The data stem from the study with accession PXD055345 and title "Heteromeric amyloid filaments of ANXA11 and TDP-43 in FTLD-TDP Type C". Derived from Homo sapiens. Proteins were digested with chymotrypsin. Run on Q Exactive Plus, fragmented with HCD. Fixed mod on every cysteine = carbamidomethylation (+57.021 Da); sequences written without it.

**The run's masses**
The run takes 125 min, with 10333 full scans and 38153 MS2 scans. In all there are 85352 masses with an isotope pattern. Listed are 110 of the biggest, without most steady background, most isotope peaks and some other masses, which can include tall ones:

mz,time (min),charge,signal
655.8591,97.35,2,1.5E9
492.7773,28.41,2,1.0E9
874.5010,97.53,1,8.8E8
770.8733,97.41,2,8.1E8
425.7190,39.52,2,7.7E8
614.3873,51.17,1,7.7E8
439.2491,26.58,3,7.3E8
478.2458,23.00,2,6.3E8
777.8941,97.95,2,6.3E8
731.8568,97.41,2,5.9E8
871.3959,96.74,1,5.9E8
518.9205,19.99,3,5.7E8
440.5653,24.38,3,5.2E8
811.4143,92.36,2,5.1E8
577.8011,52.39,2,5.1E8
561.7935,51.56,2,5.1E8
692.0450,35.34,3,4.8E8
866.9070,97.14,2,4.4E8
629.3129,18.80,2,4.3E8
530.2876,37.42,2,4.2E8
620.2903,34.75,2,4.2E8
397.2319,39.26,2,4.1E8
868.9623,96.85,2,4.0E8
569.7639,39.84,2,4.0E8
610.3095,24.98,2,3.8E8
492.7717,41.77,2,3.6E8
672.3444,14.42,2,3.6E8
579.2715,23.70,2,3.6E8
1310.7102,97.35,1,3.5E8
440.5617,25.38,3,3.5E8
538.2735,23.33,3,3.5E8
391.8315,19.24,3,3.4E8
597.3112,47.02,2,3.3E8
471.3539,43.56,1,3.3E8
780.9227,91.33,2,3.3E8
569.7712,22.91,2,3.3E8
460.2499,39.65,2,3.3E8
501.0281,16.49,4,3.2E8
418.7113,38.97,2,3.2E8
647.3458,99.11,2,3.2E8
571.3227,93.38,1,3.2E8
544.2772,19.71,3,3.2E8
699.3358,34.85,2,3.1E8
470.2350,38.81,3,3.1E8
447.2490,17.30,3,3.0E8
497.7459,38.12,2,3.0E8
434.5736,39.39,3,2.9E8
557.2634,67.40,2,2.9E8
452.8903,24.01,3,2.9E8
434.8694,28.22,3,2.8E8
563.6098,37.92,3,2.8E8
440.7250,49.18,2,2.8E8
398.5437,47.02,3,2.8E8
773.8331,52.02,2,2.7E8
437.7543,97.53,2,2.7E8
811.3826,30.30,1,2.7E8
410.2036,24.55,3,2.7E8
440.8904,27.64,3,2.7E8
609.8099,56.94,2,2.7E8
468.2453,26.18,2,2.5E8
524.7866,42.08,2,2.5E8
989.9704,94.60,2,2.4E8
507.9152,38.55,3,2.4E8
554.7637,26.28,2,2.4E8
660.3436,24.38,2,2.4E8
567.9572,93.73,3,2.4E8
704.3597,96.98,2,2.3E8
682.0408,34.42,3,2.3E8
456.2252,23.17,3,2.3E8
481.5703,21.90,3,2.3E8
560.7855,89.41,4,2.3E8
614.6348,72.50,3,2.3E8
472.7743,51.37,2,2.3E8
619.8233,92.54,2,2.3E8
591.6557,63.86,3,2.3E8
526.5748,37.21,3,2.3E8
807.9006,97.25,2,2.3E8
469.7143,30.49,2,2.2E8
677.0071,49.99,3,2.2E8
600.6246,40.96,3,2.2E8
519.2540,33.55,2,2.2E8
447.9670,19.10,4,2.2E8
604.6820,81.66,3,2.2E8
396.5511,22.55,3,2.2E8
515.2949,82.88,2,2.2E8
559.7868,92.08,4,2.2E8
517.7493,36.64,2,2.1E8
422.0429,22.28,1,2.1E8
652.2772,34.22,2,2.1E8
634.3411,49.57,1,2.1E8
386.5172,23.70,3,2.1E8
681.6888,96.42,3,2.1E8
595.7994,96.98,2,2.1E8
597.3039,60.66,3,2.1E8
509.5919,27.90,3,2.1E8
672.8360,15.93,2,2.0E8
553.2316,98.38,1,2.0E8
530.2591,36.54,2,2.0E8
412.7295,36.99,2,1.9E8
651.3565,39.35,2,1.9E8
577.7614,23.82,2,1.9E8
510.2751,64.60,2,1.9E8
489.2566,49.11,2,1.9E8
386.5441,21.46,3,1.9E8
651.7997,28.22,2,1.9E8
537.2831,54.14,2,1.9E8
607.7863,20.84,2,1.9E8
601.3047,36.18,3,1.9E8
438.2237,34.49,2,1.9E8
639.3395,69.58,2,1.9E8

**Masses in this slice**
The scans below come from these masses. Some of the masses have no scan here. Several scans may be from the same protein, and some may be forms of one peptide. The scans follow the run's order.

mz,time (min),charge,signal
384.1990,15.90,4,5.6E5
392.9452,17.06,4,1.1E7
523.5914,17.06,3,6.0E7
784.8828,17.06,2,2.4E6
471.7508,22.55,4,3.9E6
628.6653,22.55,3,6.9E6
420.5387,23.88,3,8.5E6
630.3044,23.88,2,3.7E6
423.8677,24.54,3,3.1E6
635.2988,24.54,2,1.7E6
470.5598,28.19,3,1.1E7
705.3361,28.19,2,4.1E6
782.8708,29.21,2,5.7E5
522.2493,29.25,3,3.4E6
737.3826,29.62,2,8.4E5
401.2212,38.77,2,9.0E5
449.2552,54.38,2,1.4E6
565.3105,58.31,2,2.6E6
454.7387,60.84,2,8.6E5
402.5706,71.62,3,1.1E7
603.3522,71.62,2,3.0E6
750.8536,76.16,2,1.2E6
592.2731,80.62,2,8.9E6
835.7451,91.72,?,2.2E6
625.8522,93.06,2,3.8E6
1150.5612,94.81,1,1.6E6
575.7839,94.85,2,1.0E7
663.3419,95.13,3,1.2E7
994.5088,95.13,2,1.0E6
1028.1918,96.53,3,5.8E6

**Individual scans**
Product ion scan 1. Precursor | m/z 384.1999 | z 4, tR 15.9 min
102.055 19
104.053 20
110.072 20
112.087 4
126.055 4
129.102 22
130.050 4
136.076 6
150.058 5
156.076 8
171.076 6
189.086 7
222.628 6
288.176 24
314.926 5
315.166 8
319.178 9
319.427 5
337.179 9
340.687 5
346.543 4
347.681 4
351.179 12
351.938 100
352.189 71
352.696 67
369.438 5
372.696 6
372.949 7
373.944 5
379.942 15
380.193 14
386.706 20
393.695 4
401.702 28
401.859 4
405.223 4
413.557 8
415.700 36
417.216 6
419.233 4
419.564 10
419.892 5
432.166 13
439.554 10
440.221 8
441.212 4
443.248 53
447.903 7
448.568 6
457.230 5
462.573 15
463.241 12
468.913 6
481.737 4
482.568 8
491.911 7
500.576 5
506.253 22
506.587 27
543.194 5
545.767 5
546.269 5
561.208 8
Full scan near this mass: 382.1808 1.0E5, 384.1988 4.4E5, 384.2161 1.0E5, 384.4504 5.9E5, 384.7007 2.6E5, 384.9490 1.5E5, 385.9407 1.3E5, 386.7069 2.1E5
Candidate peptides: {"MRRQEELRRME": 0.99}
From: Non-POU domain-containing octamer-binding protein (NONO, Q15233) (or a close relative)
Peak identities: 352.696 y5(2+); 417.216 y6(2+); 481.737 y7(2+); 545.767 y8(2+); 222.628 b3(2+); 351.179 b5(2+); 415.700 b6(2+); 315.166 b7(3+); 419.233 b9(3+); 130.050 y1-18; 379.942 precursor-17(4+); 102.055 immonium E; 104.053 immonium M; 112.087 immonium R-17; 380.193 precursor-17(4+) iso1; 546.269 y8(2+) iso1

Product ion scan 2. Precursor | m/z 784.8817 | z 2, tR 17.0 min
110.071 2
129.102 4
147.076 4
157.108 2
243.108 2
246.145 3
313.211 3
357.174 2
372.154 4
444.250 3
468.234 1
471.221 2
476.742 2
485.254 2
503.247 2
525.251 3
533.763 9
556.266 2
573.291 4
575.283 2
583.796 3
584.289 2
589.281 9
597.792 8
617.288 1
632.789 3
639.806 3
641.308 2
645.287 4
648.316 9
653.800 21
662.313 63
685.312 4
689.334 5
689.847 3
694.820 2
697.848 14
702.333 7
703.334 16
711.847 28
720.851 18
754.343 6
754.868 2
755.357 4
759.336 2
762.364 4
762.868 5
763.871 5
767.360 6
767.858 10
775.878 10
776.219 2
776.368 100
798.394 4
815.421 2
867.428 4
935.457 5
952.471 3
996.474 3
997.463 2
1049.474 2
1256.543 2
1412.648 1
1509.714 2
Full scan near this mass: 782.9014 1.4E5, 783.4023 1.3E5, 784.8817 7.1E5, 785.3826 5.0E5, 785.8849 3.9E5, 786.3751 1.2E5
Candidate peptides: {"RRMEELHNQEVQ": 0.99}
From: Non-POU domain-containing octamer-binding protein (NONO, Q15233)
Peak identities: 147.076 y1; 246.145 y2; 503.247 y4; 617.288 y5; 754.343 y6; 867.428 y7; 996.474 y8; 1256.543 y10; 1412.648 y11; 313.211 b2; 444.250 b3; 573.291 b4; 702.333 b5; 815.421 b6; 952.471 b7; 476.742 b7(2+); 533.763 b8(2+); 597.792 b9(2+); 662.313 b10(2+); 711.847 b11(2+); 357.174 y3-18; 556.266 b4-17; 685.312 b5-17; 798.394 b6-17; 935.457 b7-17; 468.234 b7-17(2+); 525.251 b8-17(2+); 589.281 b9-17(2+); 653.800 b10-17(2+); 703.334 b11-17(2+); 775.878 precursor-18(2+); 776.368 precursor-17(2+); 243.108 NQ internal; 372.154 NQE internal; 471.221 NQEV internal; 110.071 immonium H

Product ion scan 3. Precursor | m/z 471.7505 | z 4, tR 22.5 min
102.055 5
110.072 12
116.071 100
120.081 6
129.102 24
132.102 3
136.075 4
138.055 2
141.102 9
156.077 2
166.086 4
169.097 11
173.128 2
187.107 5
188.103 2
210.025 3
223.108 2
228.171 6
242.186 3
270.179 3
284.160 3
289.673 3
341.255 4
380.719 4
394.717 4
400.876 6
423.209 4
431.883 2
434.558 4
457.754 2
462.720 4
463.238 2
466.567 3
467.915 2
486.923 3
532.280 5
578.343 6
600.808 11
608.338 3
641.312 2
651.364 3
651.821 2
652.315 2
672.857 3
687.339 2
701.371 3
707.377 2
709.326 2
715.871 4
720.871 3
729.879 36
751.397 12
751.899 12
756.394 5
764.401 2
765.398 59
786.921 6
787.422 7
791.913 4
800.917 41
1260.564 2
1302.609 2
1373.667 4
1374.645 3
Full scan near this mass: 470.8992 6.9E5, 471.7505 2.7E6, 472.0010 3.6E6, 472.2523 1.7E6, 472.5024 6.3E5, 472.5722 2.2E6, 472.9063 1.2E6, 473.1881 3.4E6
Candidate peptides: {"VKLKSDTRSAEEGGAAPAP": 0.98}
From: Protein unc-13 homolog A (UNC13A, Q9UPW8)
Peak identities: 116.071 y1; 187.107 y2; 284.160 y3; 228.171 b2; 341.255 b3; 608.338 b11(2+); 672.857 b12(2+); 701.371 b13(2+); 467.915 b13(3+); 729.879 b14(2+); 486.923 b14(3+); 765.398 b15(2+); 800.917 b16(2+); 169.097 y2-18; 270.179 b5-17(2+); 720.871 b14-18(2+); 756.394 b15-18(2+); 791.913 b16-18(2+); 242.186 KL internal; 102.055 immonium E

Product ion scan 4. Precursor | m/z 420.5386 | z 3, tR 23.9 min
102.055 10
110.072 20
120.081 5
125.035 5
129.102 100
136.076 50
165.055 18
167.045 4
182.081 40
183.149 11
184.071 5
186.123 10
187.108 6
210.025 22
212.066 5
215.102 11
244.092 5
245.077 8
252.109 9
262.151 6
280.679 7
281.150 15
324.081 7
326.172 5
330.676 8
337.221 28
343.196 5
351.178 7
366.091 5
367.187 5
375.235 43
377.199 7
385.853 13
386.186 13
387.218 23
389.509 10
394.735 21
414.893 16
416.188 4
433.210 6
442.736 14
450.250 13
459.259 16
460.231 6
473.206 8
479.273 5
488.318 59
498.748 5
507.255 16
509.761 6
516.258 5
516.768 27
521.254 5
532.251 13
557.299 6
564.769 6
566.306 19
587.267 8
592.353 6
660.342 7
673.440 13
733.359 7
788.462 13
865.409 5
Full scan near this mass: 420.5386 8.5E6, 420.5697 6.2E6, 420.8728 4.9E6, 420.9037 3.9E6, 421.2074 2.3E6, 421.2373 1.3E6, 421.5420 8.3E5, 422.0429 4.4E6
Candidate peptides: {"NNEELKNHVY": 0.99}
From: Protein unc-13 homolog A (UNC13A, Q9UPW8)
Peak identities: 182.081 y1; 281.150 y2; 532.251 y4; 660.342 y5; 330.676 y5(2+); 387.218 y6(2+); 516.258 y8(2+); 442.736 y7-18(2+); 507.255 y8-18(2+); 564.769 y9-17(2+); 212.066 b2-17; 351.178 NHV internal; 479.273 KNHV internal; 102.055 immonium E; 110.072 immonium H; 136.076 immonium Y

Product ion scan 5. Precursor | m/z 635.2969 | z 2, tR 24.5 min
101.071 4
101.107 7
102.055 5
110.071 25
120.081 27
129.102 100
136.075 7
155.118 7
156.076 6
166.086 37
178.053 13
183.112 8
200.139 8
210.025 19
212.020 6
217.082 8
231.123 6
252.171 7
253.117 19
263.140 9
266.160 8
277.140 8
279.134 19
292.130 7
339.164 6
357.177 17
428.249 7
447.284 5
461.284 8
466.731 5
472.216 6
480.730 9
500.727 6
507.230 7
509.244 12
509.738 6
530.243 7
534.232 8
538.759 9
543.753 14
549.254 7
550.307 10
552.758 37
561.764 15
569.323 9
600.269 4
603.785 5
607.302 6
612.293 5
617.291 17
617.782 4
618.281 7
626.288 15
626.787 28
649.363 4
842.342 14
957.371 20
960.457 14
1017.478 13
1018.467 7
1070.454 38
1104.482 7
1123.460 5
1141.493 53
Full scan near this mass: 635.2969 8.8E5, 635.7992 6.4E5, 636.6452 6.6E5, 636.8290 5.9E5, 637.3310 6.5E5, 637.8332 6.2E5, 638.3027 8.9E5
Candidate peptides: {"KALDRCSEGSF": 0.99}
From: Non-POU domain-containing octamer-binding protein (NONO, Q15233)
Peak identities: 166.086 y1; 253.117 y2; 842.342 y7; 957.371 y8; 1070.454 y9; 1141.493 y10; 200.139 b2; 428.249 b4; 960.457 b8; 480.730 b8(2+); 1017.478 b9; 509.244 b9(2+); 552.758 b10(2+); 292.130 y3-18; 183.112 b2-17; 472.216 b8-17(2+); 500.727 b9-17(2+); 543.753 b10-18(2+); 101.107 a1; 626.288 precursor-18(2+); 626.787 precursor-17(2+); 217.082 SE internal; 102.055 immonium E; 120.081 immonium F

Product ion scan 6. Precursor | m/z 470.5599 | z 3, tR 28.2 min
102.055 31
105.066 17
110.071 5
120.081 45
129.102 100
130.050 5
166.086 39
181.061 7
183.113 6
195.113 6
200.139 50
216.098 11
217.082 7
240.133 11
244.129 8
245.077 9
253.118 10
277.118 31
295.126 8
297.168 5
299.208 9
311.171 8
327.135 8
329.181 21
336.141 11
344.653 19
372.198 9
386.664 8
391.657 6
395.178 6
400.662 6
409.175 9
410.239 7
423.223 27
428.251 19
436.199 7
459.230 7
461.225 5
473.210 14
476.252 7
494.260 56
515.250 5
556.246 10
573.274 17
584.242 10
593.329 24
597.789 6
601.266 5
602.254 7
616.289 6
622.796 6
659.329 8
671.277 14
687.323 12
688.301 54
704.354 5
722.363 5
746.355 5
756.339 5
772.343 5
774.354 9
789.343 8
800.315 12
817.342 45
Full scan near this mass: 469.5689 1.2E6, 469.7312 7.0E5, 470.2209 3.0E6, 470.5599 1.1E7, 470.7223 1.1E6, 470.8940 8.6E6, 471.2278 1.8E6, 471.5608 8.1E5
Candidate peptides: {"SQRSNDEVAKEF": 0.99}
From: Protein unc-13 homolog A (UNC13A, Q9UPW8)
Peak identities: 166.086 y1; 295.126 y2; 423.223 y3; 494.260 y4; 593.329 y5; 297.168 y5(2+); 597.789 y10(2+); 216.098 b2; 372.198 b3; 459.230 b4; 573.274 b5; 688.301 b6; 344.653 b6(2+); 817.342 b7; 409.175 b7(2+); 622.796 b11(2+); 277.118 y2-18; 476.252 y4-18; 704.354 y6-18; 556.246 b5-17; 671.277 b6-17; 336.141 b6-17(2+); 800.315 b7-17; 400.662 b7-17(2+); 789.343 a7; 200.139 AK internal; 217.082 DE-28 internal; 245.077 DE internal; 299.208 VAK internal; 311.171 AKE-18 internal; 329.181 AKE internal; 428.251 EVAK internal; 473.210 RSND internal; 102.055 immonium E; 120.081 immonium F

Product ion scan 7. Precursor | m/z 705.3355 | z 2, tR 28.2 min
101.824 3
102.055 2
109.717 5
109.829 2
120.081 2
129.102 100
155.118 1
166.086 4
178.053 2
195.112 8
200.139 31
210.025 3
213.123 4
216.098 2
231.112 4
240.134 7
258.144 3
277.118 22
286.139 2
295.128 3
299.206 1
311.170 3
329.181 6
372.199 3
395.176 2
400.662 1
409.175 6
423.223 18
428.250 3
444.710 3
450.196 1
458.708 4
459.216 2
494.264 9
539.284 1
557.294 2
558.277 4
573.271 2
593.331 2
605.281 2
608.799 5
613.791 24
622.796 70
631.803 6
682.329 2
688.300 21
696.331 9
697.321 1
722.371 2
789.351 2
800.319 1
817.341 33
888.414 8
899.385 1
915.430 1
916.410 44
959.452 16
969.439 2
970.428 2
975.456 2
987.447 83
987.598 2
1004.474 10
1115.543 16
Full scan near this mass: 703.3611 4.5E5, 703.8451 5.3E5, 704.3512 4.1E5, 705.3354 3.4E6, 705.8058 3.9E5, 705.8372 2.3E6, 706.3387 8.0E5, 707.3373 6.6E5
The same neutral mass as scan 6, at another charge and at about the same time. Recurring here: that scan's b7, b7(2+), b11(2+), y1, y2, y3, y4 and y5.
Candidate peptides: {"SQRSNDEVAKEF": 0.99}
From: Protein unc-13 homolog A (UNC13A, Q9UPW8)
Peak identities: 166.086 y1; 295.128 y2; 423.223 y3; 494.264 y4; 593.331 y5; 722.371 y6; 216.098 b2; 372.199 b3; 573.271 b5; 688.300 b6; 817.341 b7; 409.175 b7(2+); 916.410 b8; 458.708 b8(2+); 987.447 b9; 1115.543 b10; 558.277 b10(2+); 622.796 b11(2+); 277.118 y2-18; 800.319 b7-17; 400.662 b7-17(2+); 899.385 b8-17; 450.196 b8-17(2+); 969.439 b9-18; 970.428 b9-17; 613.791 b11-18(2+); 789.351 a7; 888.414 a8; 959.452 a9; 696.331 precursor-18(2+); 200.139 AK internal; 240.134 KE-18 internal; 258.144 KE internal; 299.206 VAK internal; 311.170 AKE-18 internal; 329.181 AKE internal; 428.250 EVAK internal; 102.055 immonium E; 120.081 immonium F

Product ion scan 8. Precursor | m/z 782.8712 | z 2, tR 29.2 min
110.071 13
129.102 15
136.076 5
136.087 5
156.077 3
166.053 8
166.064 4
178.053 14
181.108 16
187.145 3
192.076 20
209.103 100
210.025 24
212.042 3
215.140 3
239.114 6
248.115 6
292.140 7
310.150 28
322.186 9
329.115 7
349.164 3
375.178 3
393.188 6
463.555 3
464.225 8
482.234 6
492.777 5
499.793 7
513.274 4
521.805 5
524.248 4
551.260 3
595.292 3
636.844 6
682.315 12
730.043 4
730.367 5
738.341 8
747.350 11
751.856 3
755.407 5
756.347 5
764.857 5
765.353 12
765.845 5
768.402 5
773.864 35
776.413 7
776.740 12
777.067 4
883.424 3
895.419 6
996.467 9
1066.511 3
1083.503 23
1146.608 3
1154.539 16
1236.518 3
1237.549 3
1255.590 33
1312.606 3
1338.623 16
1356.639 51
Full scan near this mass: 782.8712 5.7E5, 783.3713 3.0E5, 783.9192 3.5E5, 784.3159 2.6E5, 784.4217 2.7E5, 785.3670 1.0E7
Candidate peptides: {"AHTTASTNVSASDRF": 0.99}
From: Protein unc-13 homolog A (UNC13A, Q9UPW8) (or a close relative)
Peak identities: 322.186 y2; 524.248 y4; 682.315 y6; 895.419 y8; 996.467 y9; 1083.503 y10; 1154.539 y11; 1255.590 y12; 1356.639 y13; 747.350 y14(2+); 209.103 b2; 310.150 b3; 482.234 b5; 883.424 b9; 1338.623 y13-18; 738.341 y14-18(2+); 292.140 b3-18; 393.188 b4-18; 464.225 b5-18; 551.260 b6-18; 181.108 a2; 773.864 precursor-18(2+); 239.114 HT internal; 110.071 immonium H

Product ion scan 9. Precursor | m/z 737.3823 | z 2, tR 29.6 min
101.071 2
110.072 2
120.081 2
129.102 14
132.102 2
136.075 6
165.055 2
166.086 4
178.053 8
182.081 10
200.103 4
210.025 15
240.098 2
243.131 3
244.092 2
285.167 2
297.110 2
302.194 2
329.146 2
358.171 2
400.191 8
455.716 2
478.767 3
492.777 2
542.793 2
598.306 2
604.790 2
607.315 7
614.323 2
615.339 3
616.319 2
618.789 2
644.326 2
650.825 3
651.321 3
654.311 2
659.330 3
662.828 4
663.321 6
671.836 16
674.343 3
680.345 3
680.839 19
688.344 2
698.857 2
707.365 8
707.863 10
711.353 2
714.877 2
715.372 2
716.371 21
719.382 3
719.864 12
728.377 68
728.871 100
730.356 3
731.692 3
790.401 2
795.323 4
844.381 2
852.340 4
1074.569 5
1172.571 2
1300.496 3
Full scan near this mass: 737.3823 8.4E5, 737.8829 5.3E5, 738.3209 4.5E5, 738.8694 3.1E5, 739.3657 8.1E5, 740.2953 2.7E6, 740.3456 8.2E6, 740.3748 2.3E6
Candidate peptides: {"RQDLMRRQEEL": 0.99}
From: Non-POU domain-containing octamer-binding protein (NONO, Q15233) (or a close relative)
Peak identities: 132.102 y1; 674.343 y5; 1074.569 y8; 659.330 y10(2+); 285.167 b2; 400.191 b3; 644.326 b5; 478.767 b7(2+); 542.793 b8(2+); 607.315 b9(2+); 671.836 b10(2+); 243.131 y2-18; 1172.571 y9-17; 650.825 y10-17(2+); 598.306 b9-18(2+); 662.828 b10-18(2+); 663.321 b10-17(2+); 728.377 precursor-18(2+); 728.871 precursor-17(2+); 244.092 QD internal; 101.071 immonium Q; 651.321 y10-17(2+) iso1

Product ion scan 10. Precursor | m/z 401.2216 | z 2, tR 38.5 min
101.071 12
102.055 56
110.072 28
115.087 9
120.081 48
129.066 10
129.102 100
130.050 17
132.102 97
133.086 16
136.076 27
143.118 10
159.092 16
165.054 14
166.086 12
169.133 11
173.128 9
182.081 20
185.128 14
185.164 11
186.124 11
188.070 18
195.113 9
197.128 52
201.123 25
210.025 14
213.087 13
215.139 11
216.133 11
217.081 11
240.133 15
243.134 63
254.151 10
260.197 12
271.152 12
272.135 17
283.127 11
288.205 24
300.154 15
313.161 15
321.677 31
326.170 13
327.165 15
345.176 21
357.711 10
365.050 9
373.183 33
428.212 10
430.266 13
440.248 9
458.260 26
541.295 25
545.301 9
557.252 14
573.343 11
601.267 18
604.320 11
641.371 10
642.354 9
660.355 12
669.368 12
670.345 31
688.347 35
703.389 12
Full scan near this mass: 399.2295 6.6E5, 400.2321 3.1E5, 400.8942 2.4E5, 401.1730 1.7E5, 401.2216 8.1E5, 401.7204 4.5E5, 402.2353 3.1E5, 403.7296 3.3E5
Candidate peptides: {"LEKSPDL": 0.65, "something else": 0.35}
From: Protein unc-13 homolog A (UNC13A, Q9UPW8) (or a close relative), if the peptide is right
Peak identities: 132.102 y1; 688.347 y6; 243.134 b2; 458.260 b4; 670.345 b6; 326.170 y3-18; 541.295 y5-18; 271.152 y5-18(2+); 440.248 b4-18; 215.139 a2; 430.266 a4; 327.165 EKS-18 internal; 345.176 EKS internal; 428.212 KSPD internal; 102.055 immonium E

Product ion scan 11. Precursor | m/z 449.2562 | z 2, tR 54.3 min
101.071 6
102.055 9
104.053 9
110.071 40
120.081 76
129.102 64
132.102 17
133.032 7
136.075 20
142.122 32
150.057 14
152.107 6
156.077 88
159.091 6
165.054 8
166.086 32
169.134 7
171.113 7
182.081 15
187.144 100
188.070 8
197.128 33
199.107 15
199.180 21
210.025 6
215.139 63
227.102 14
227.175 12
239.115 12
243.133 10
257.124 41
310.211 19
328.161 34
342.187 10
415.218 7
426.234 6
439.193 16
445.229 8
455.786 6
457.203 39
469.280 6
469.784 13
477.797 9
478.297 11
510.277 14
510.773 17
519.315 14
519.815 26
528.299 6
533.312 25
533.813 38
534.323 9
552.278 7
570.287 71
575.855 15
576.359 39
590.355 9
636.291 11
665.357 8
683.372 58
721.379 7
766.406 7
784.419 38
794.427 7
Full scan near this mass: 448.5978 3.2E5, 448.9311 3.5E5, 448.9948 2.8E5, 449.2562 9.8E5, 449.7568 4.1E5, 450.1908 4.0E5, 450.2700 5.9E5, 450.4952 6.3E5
Candidate peptides: no peptide assigned

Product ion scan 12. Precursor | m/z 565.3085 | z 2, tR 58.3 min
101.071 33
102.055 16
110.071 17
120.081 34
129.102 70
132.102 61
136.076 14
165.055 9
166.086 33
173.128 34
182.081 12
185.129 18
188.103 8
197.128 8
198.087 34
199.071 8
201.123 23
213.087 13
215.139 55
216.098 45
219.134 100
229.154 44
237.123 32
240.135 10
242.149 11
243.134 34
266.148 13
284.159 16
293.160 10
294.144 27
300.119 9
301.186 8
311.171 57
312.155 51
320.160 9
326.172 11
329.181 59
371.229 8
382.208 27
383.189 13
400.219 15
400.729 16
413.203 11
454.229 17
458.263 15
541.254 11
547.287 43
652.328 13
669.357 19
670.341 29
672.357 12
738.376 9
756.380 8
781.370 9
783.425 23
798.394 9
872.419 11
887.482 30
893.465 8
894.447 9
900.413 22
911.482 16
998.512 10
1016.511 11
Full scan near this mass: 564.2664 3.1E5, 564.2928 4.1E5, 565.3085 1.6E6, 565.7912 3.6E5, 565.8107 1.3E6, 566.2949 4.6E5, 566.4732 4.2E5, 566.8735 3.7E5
Candidate peptides: {"LEKSPDLQSL": 0.99}
From: Protein unc-13 homolog A (UNC13A, Q9UPW8) (or a close relative)
Peak identities: 132.102 y1; 219.134 y2; 672.357 y6; 887.482 y8; 243.134 b2; 371.229 b3; 458.263 b4; 670.341 b6; 783.425 b7; 911.482 b8; 998.512 b9; 201.123 y2-18; 329.181 y3-18; 652.328 b6-18; 893.465 b8-18; 894.447 b8-17; 215.139 a2; 300.119 SPD internal; 326.172 PDL internal; 413.203 SPDL internal; 454.229 PDLQ internal; 101.071 immonium Q; 102.055 immonium E

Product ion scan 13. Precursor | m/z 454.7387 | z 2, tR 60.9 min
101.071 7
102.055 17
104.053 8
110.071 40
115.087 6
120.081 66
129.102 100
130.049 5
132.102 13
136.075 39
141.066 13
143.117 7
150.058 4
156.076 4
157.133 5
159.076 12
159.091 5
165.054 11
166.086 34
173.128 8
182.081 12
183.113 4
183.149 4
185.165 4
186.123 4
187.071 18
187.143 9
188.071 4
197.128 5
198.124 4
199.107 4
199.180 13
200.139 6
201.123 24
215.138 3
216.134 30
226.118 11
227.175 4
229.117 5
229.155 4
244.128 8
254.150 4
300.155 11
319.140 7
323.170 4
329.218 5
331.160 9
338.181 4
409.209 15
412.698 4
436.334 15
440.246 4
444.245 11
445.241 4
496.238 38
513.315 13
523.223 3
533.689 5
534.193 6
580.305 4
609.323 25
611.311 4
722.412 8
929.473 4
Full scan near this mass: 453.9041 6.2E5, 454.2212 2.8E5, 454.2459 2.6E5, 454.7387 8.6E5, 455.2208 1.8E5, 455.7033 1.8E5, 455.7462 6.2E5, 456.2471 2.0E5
Candidate peptides: {"ADIISKDF": 0.65, "ADILSKDF": 0.30}
From: Protein unc-13 homolog A (UNC13A, Q9UPW8) (or a close relative)
Peak identities, assuming the first: 166.086 y1; 409.209 y3; 496.238 y4; 609.323 y5; 722.412 y6; 187.071 b2; 300.155 b3; 159.076 a2; 329.218 ISK internal; 331.160 SKD internal; 444.245 ISKD internal; 120.081 immonium F

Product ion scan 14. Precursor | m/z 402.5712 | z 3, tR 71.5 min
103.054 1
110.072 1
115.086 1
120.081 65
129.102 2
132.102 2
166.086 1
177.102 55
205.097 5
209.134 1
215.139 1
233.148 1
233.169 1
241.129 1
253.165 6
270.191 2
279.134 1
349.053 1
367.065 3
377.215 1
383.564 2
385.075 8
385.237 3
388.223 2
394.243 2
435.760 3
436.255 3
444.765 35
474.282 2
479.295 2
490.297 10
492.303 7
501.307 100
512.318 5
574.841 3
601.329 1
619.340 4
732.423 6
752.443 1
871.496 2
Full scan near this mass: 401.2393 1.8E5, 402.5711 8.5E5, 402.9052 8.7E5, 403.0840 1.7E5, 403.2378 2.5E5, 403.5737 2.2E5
Candidate peptides: {"GFIRLETRTL": 0.99}
From: Non-POU domain-containing octamer-binding protein (NONO, Q15233)
Peak identities: 132.102 y1; 233.148 y2; 490.297 y4; 619.340 y5; 732.423 y6; 444.765 y7(2+); 501.307 y8(2+); 574.841 y9(2+); 383.564 y9(3+); 205.097 b2; 474.282 b4; 215.139 y2-18; 601.329 y5-18; 871.496 y7-17; 435.760 y7-18(2+); 436.255 y7-17(2+); 492.303 y8-18(2+); 177.102 a2; 270.191 IR internal; 512.318 IRLE internal; 120.081 immonium F

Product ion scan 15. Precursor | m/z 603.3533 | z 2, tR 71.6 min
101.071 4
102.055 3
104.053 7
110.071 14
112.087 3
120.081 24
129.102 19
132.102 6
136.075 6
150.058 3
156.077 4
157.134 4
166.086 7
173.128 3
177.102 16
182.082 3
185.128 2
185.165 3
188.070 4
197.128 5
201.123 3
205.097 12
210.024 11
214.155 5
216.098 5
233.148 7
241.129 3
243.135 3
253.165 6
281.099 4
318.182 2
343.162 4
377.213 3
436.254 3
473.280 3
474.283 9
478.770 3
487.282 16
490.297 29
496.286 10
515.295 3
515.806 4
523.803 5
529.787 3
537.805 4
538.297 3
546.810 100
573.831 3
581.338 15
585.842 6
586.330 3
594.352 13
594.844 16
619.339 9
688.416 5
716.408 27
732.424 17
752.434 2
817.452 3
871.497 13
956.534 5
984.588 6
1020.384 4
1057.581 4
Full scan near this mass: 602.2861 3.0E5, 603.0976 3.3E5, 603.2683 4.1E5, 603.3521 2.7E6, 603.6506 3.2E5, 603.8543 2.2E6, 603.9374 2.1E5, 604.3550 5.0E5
Same neutral mass as scan 14, in a different charge state and at about the same time. The peaks in common include that scan's b2, b4, y1, y2, y4, y5 and y6.
Candidate peptides: {"GFIRLETRTL": 0.99}
From: Non-POU domain-containing octamer-binding protein (NONO, Q15233)
Peak identities: 132.102 y1; 233.148 y2; 490.297 y4; 619.339 y5; 732.424 y6; 205.097 b2; 318.182 b3; 474.283 b4; 716.408 b6; 817.452 b7; 487.282 b8(2+); 537.805 b9(2+); 871.497 y7-17; 436.254 y7-17(2+); 984.588 y8-17; 956.534 b8-17; 478.770 b8-17(2+); 1057.581 b9-17; 177.102 a2; 688.416 a6; 594.352 precursor-18(2+); 594.844 precursor-17(2+); 243.135 LE internal; 102.055 immonium E; 112.087 immonium R-17; 120.081 immonium F

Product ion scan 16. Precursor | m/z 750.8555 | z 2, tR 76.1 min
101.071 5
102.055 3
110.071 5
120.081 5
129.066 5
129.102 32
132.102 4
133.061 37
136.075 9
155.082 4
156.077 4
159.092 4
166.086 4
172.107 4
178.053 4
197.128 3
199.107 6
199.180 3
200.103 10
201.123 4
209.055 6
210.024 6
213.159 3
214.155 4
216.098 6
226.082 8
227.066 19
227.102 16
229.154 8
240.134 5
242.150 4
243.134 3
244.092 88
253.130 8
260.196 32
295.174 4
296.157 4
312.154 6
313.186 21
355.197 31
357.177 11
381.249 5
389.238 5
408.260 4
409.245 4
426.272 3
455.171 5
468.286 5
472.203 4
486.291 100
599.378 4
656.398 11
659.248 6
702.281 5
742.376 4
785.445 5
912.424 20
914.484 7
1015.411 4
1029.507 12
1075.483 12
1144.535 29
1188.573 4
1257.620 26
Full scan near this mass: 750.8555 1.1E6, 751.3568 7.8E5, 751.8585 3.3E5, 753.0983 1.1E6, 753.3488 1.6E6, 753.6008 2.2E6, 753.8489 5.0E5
Candidate peptides: {"DQLDDEEGLPEKL": 0.99}
From: Non-POU domain-containing octamer-binding protein (NONO, Q15233)
Peak identities: 132.102 y1; 260.196 y2; 389.238 y3; 486.291 y4; 599.378 y5; 656.398 y6; 785.445 y7; 914.484 y8; 1029.507 y9; 1144.535 y10; 1257.620 y11; 244.092 b2; 357.177 b3; 472.203 b4; 1015.411 b9; 468.286 y4-18; 226.082 b2-18; 227.066 b2-17; 216.098 a2; 199.107 PE-28 internal; 214.155 QL-28 internal; 227.102 PE internal; 242.150 QL internal; 355.197 PEK internal; 101.071 immonium Q; 102.055 immonium E

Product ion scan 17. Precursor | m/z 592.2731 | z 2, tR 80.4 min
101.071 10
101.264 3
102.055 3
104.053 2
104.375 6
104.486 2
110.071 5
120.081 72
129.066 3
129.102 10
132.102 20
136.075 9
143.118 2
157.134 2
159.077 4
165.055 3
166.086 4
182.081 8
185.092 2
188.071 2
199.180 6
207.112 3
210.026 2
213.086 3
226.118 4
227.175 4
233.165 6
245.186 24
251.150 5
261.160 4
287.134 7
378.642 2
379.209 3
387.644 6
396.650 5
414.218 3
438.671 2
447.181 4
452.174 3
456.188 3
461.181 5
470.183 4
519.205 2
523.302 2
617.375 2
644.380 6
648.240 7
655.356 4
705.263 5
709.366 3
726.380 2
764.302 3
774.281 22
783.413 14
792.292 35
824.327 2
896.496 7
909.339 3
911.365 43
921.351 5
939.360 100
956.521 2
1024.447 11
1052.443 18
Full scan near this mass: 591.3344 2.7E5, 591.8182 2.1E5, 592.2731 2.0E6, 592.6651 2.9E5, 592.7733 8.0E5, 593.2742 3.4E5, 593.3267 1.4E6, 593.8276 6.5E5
Candidate peptides: {"DRCSEGSFLL": 0.99}
From: Non-POU domain-containing octamer-binding protein (NONO, Q15233)
Peak identities: 132.102 y1; 245.186 y2; 648.240 b5; 705.263 b6; 792.292 b7; 396.650 b7(2+); 939.360 b8; 470.183 b8(2+); 1052.443 b9; 227.175 y2-18; 774.281 b7-18; 387.644 b7-18(2+); 921.351 b8-18; 461.181 b8-18(2+); 764.302 a7; 911.365 a8; 1024.447 a9; 233.165 FL-28 internal; 261.160 FL internal; 102.055 immonium E; 120.081 immonium F

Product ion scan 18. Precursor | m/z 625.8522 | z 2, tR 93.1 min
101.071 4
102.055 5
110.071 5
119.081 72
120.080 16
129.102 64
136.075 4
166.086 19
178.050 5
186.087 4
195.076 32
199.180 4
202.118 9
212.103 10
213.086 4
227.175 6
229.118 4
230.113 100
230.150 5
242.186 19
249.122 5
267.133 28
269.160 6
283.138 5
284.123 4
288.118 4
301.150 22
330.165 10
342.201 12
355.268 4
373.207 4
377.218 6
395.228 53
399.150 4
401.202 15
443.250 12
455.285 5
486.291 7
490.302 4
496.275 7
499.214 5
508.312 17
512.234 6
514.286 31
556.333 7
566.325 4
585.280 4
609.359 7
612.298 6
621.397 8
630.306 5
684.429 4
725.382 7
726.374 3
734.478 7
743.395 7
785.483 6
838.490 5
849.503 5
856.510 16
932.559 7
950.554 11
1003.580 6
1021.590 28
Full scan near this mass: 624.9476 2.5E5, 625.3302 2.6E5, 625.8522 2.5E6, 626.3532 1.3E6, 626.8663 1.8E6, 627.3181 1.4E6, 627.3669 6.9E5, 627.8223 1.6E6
Candidate peptides: {"TQATDLLIKTF": 0.99}
From: Protein unc-13 homolog A (UNC13A, Q9UPW8)
Peak identities: 166.086 y1; 267.133 y2; 395.228 y3; 508.312 y4; 621.397 y5; 734.478 y6; 849.503 y7; 950.554 y8; 1021.590 y9; 230.113 b2; 301.150 b3; 630.306 b6; 743.395 b7; 249.122 y2-18; 377.218 y3-18; 490.302 y4-18; 1003.580 y9-18; 566.325 y10-18(2+); 212.103 b2-18; 213.086 b2-17; 283.138 b3-18; 284.123 b3-17; 499.214 b5-18; 612.298 b6-18; 725.382 b7-18; 202.118 a2; 199.180 LL-28 internal; 227.175 LL internal; 229.118 DL internal; 230.150 KT internal; 242.186 IK internal; 288.118 ATD internal; 330.165 TDL internal; 342.201 DLL internal; 355.268 LIK internal; 401.202 ATDL internal; 443.250 TDLL internal; 455.285 DLLI internal; 101.071 immonium Q; 120.080 immonium F

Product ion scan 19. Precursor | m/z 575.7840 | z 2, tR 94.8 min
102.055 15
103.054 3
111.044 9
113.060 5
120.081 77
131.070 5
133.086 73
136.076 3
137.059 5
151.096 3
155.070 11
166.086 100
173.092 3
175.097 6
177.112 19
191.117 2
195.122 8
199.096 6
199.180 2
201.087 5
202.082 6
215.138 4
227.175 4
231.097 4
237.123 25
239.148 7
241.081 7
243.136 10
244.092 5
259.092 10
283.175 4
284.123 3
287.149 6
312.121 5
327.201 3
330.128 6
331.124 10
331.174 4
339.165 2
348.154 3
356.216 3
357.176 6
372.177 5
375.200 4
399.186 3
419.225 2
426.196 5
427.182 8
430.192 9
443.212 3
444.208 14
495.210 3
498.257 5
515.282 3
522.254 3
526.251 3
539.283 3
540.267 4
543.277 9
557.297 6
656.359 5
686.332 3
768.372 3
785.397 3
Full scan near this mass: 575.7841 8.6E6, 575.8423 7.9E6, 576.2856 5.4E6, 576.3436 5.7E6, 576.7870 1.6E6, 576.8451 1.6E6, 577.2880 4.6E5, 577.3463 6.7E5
Candidate peptides: {"VSNELLEEAF": 0.99}
From: Non-POU domain-containing octamer-binding protein (NONO, Q15233) (or a close relative)
Peak identities: 166.086 y1; 237.123 y2; 495.210 y4; 430.192 b4; 543.277 b5; 656.359 b6; 785.397 b7; 348.154 y3-18; 284.123 b3-17; 526.251 b5-17; 768.372 b7-17; 515.282 a5; 173.092 EA-28 internal; 199.180 LL-28 internal; 201.087 EA internal; 202.082 SN internal; 227.175 LL internal; 231.097 EE-28 internal; 241.081 EE-18 internal; 244.092 NE internal; 259.092 EE internal; 312.121 EEA-18 internal; 330.128 EEA internal; 331.124 SNE internal; 339.165 NEL-18 internal; 356.216 ELL internal; 357.176 NEL internal; 372.177 LEE internal; 443.212 LEEA internal; 444.208 SNEL internal; 102.055 immonium E; 120.081 immonium F

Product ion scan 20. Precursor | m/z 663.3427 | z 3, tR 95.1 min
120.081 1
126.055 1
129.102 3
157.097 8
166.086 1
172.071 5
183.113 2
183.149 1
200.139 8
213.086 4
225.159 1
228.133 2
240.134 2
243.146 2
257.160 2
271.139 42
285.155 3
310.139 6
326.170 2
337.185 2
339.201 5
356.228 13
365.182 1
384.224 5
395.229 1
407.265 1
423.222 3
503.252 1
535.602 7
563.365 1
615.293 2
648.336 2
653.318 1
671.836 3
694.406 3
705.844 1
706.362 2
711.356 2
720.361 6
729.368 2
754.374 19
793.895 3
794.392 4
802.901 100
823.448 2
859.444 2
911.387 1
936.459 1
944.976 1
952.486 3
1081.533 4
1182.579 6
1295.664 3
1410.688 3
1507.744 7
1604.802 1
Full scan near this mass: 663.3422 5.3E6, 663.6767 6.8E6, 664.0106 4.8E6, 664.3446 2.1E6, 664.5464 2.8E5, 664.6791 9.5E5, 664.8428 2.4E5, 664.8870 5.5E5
Candidate peptides: {"VGNLPPDITEEEMRKLF": 0.99}
From: Non-POU domain-containing octamer-binding protein (NONO, Q15233)
Peak identities: 166.086 y1; 407.265 y3; 563.365 y4; 694.406 y5; 823.448 y6; 952.486 y7; 1081.533 y8; 1182.579 y9; 1295.664 y10; 648.336 y10(2+); 1410.688 y11; 705.844 y11(2+); 1507.744 y12; 754.374 y12(2+); 1604.802 y13; 802.901 y13(2+); 859.444 y14(2+); 944.976 y16(2+); 157.097 b2; 271.139 b3; 384.224 b4; 793.895 y13-18(2+); 794.392 y13-17(2+); 936.459 y16-17(2+); 129.102 a2; 243.146 a3; 356.228 a4; 172.071 GN internal; 200.139 NL-28 internal; 213.086 PD internal; 228.133 NL internal; 285.155 GNL internal; 310.139 PPD internal; 326.170 PDI internal; 423.222 LPPD internal; 653.318 PPDITE internal; 120.081 immonium F

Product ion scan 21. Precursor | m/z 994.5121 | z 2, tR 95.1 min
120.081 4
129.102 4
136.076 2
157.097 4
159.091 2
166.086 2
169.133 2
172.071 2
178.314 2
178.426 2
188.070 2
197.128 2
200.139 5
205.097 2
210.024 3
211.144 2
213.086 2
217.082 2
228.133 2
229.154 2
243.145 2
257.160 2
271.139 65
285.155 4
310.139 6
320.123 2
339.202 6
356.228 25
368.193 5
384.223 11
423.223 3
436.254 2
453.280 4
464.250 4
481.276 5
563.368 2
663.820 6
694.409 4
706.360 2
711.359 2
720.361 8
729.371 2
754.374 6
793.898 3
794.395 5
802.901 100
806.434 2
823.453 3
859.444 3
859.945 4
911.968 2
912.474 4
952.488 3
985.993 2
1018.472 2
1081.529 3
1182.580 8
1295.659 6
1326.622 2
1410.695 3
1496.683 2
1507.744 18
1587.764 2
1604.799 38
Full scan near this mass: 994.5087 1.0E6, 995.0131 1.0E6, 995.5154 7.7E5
Same neutral mass as scan 20, at another charge and at about the same time. Recurring here: scan 20's y9, y10, y11, y12, y12(2+), y13, y13(2+) and y14(2+).
Candidate peptides: {"VGNLPPDITEEEMRKLF": 0.99}
From: Non-POU domain-containing octamer-binding protein (NONO, Q15233)
Peak identities: 166.086 y1; 563.368 y4; 694.409 y5; 823.453 y6; 952.488 y7; 1081.529 y8; 1182.580 y9; 1295.659 y10; 1410.695 y11; 1507.744 y12; 754.374 y12(2+); 1604.799 y13; 802.901 y13(2+); 859.444 y14(2+); 157.097 b2; 271.139 b3; 384.223 b4; 481.276 b5; 806.434 b8; 911.968 b16(2+); 1587.764 y13-17; 793.898 y13-18(2+); 794.395 y13-17(2+); 464.250 b5-17; 129.102 a2; 243.145 a3; 356.228 a4; 453.280 a5; 985.993 precursor-17(2+); 172.071 GN internal; 200.139 NL-28 internal; 211.144 LP internal; 213.086 PD internal; 228.133 NL internal; 285.155 GNL internal; 310.139 PPD internal; 423.223 LPPD internal; 120.081 immonium F; 859.945 y14(2+) iso1; 912.474 b16(2+) iso1

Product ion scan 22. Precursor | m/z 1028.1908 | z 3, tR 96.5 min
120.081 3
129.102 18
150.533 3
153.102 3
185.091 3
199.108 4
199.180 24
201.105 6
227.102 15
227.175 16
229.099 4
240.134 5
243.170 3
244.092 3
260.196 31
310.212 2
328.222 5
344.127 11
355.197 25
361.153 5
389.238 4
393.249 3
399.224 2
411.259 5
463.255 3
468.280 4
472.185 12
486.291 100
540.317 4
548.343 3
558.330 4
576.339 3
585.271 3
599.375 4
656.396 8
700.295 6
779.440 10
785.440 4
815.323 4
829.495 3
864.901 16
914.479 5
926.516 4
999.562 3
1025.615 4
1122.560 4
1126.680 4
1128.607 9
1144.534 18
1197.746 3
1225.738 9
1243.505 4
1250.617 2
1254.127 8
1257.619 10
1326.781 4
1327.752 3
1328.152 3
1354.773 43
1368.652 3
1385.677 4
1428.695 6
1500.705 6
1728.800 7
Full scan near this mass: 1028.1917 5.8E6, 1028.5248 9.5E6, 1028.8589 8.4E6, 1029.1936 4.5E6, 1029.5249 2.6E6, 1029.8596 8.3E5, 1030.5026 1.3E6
Relative to scan 16, this peptide measures about 1581.85 Da heavier. The peaks in common include scan 16's y3, y4, y5, y6, y7, y8, y10 and y11.
Candidate peptides: {"LLTTFPRPVTVEPMDQLDDEEGLPEKL": 0.99}
From: Non-POU domain-containing octamer-binding protein (NONO, Q15233)
Peak identities: 260.196 y2; 389.238 y3; 486.291 y4; 599.375 y5; 656.396 y6; 785.440 y7; 914.479 y8; 1144.534 y10; 1257.619 y11; 1385.677 y12; 1500.705 y13; 1728.800 y15; 864.901 y15(2+); 1254.127 y22(2+); 1428.695 y25(2+); 227.175 b2; 328.222 b3; 576.339 b5; 829.495 b7; 1025.615 b9; 1225.738 b11; 1354.773 b12; 243.170 y2-17; 468.280 y4-18; 1368.652 y12-17; 310.212 b3-18; 411.259 b4-18; 558.330 b5-18; 199.180 a2; 548.343 a5; 1326.781 a12; 199.108 EP-28 internal; 201.105 PM-28 internal; 227.102 EP internal; 229.099 PM internal; 244.092 DQ internal; 344.127 PMD internal; 355.197 PEK internal; 463.255 LTTF internal; 472.185 PMDQ internal; 585.271 PMDQL internal; 700.295 PMDQLD internal; 120.081 immonium F

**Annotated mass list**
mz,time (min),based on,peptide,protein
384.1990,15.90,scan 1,MRRQEELRRME,NONO (or a close relative)
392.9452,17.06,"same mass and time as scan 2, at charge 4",RRMEELHNQEVQ,NONO
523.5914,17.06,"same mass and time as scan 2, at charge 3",RRMEELHNQEVQ,NONO
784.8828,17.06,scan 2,RRMEELHNQEVQ,NONO
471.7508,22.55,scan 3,VKLKSDTRSAEEGGAAPAP,UNC13A
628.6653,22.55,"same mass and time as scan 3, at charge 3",VKLKSDTRSAEEGGAAPAP,UNC13A
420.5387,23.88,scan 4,NNEELKNHVY,UNC13A
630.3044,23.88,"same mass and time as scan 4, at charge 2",NNEELKNHVY,UNC13A
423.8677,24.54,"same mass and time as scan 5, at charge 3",KALDRCSEGSF,NONO
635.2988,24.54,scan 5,KALDRCSEGSF,NONO
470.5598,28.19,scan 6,SQRSNDEVAKEF,UNC13A
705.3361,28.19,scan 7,SQRSNDEVAKEF,UNC13A
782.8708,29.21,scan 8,AHTTASTNVSASDRF,UNC13A (or a close relative)
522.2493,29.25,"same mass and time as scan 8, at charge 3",AHTTASTNVSASDRF,UNC13A (or a close relative)
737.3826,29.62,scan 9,RQDLMRRQEEL,NONO (or a close relative)
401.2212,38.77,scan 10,LEKSPDL (uncertain),"UNC13A (or a close relative), if the peptide is right"
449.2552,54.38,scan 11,not assigned,-
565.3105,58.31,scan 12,LEKSPDLQSL,UNC13A (or a close relative)
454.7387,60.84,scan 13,ADIISKDF (I or L uncertain),UNC13A (or a close relative)
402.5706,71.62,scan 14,GFIRLETRTL,NONO
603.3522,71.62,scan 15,GFIRLETRTL,NONO
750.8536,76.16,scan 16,DQLDDEEGLPEKL,NONO
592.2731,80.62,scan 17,DRCSEGSFLL,NONO
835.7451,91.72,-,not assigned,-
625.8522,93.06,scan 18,TQATDLLIKTF,UNC13A
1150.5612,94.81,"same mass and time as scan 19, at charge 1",VSNELLEEAF,NONO (or a close relative)
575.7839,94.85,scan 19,VSNELLEEAF,NONO (or a close relative)
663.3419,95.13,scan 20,VGNLPPDITEEEMRKLF,NONO
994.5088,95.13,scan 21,VGNLPPDITEEEMRKLF,NONO
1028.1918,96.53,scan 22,LLTTFPRPVTVEPMDQLDDEEGLPEKL,NONO

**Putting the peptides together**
- Scans 1, 2, 5, 9, 14, 15, 16, 17, 19, 20, 21 and 22: 10 peptides of Non-POU domain-containing octamer-binding protein (NONO, Q15233). These scans cover residues 78-94, 112-121, 159-168, 203-240 and 313-335 of its 471 residues. 3 of the peptides could also come from a close relative.
- Scans 3, 4, 6, 7, 8, 12, 13 and 18: 7 peptides of Protein unc-13 homolog A (UNC13A, Q9UPW8). These scans cover residues 528-537, 909-923, 1233-1240, 1485-1494, 1502-1512 and 1673-1703 of its 1703 residues. 3 of the peptides could also come from a close relative. Scan 10 may belong here too.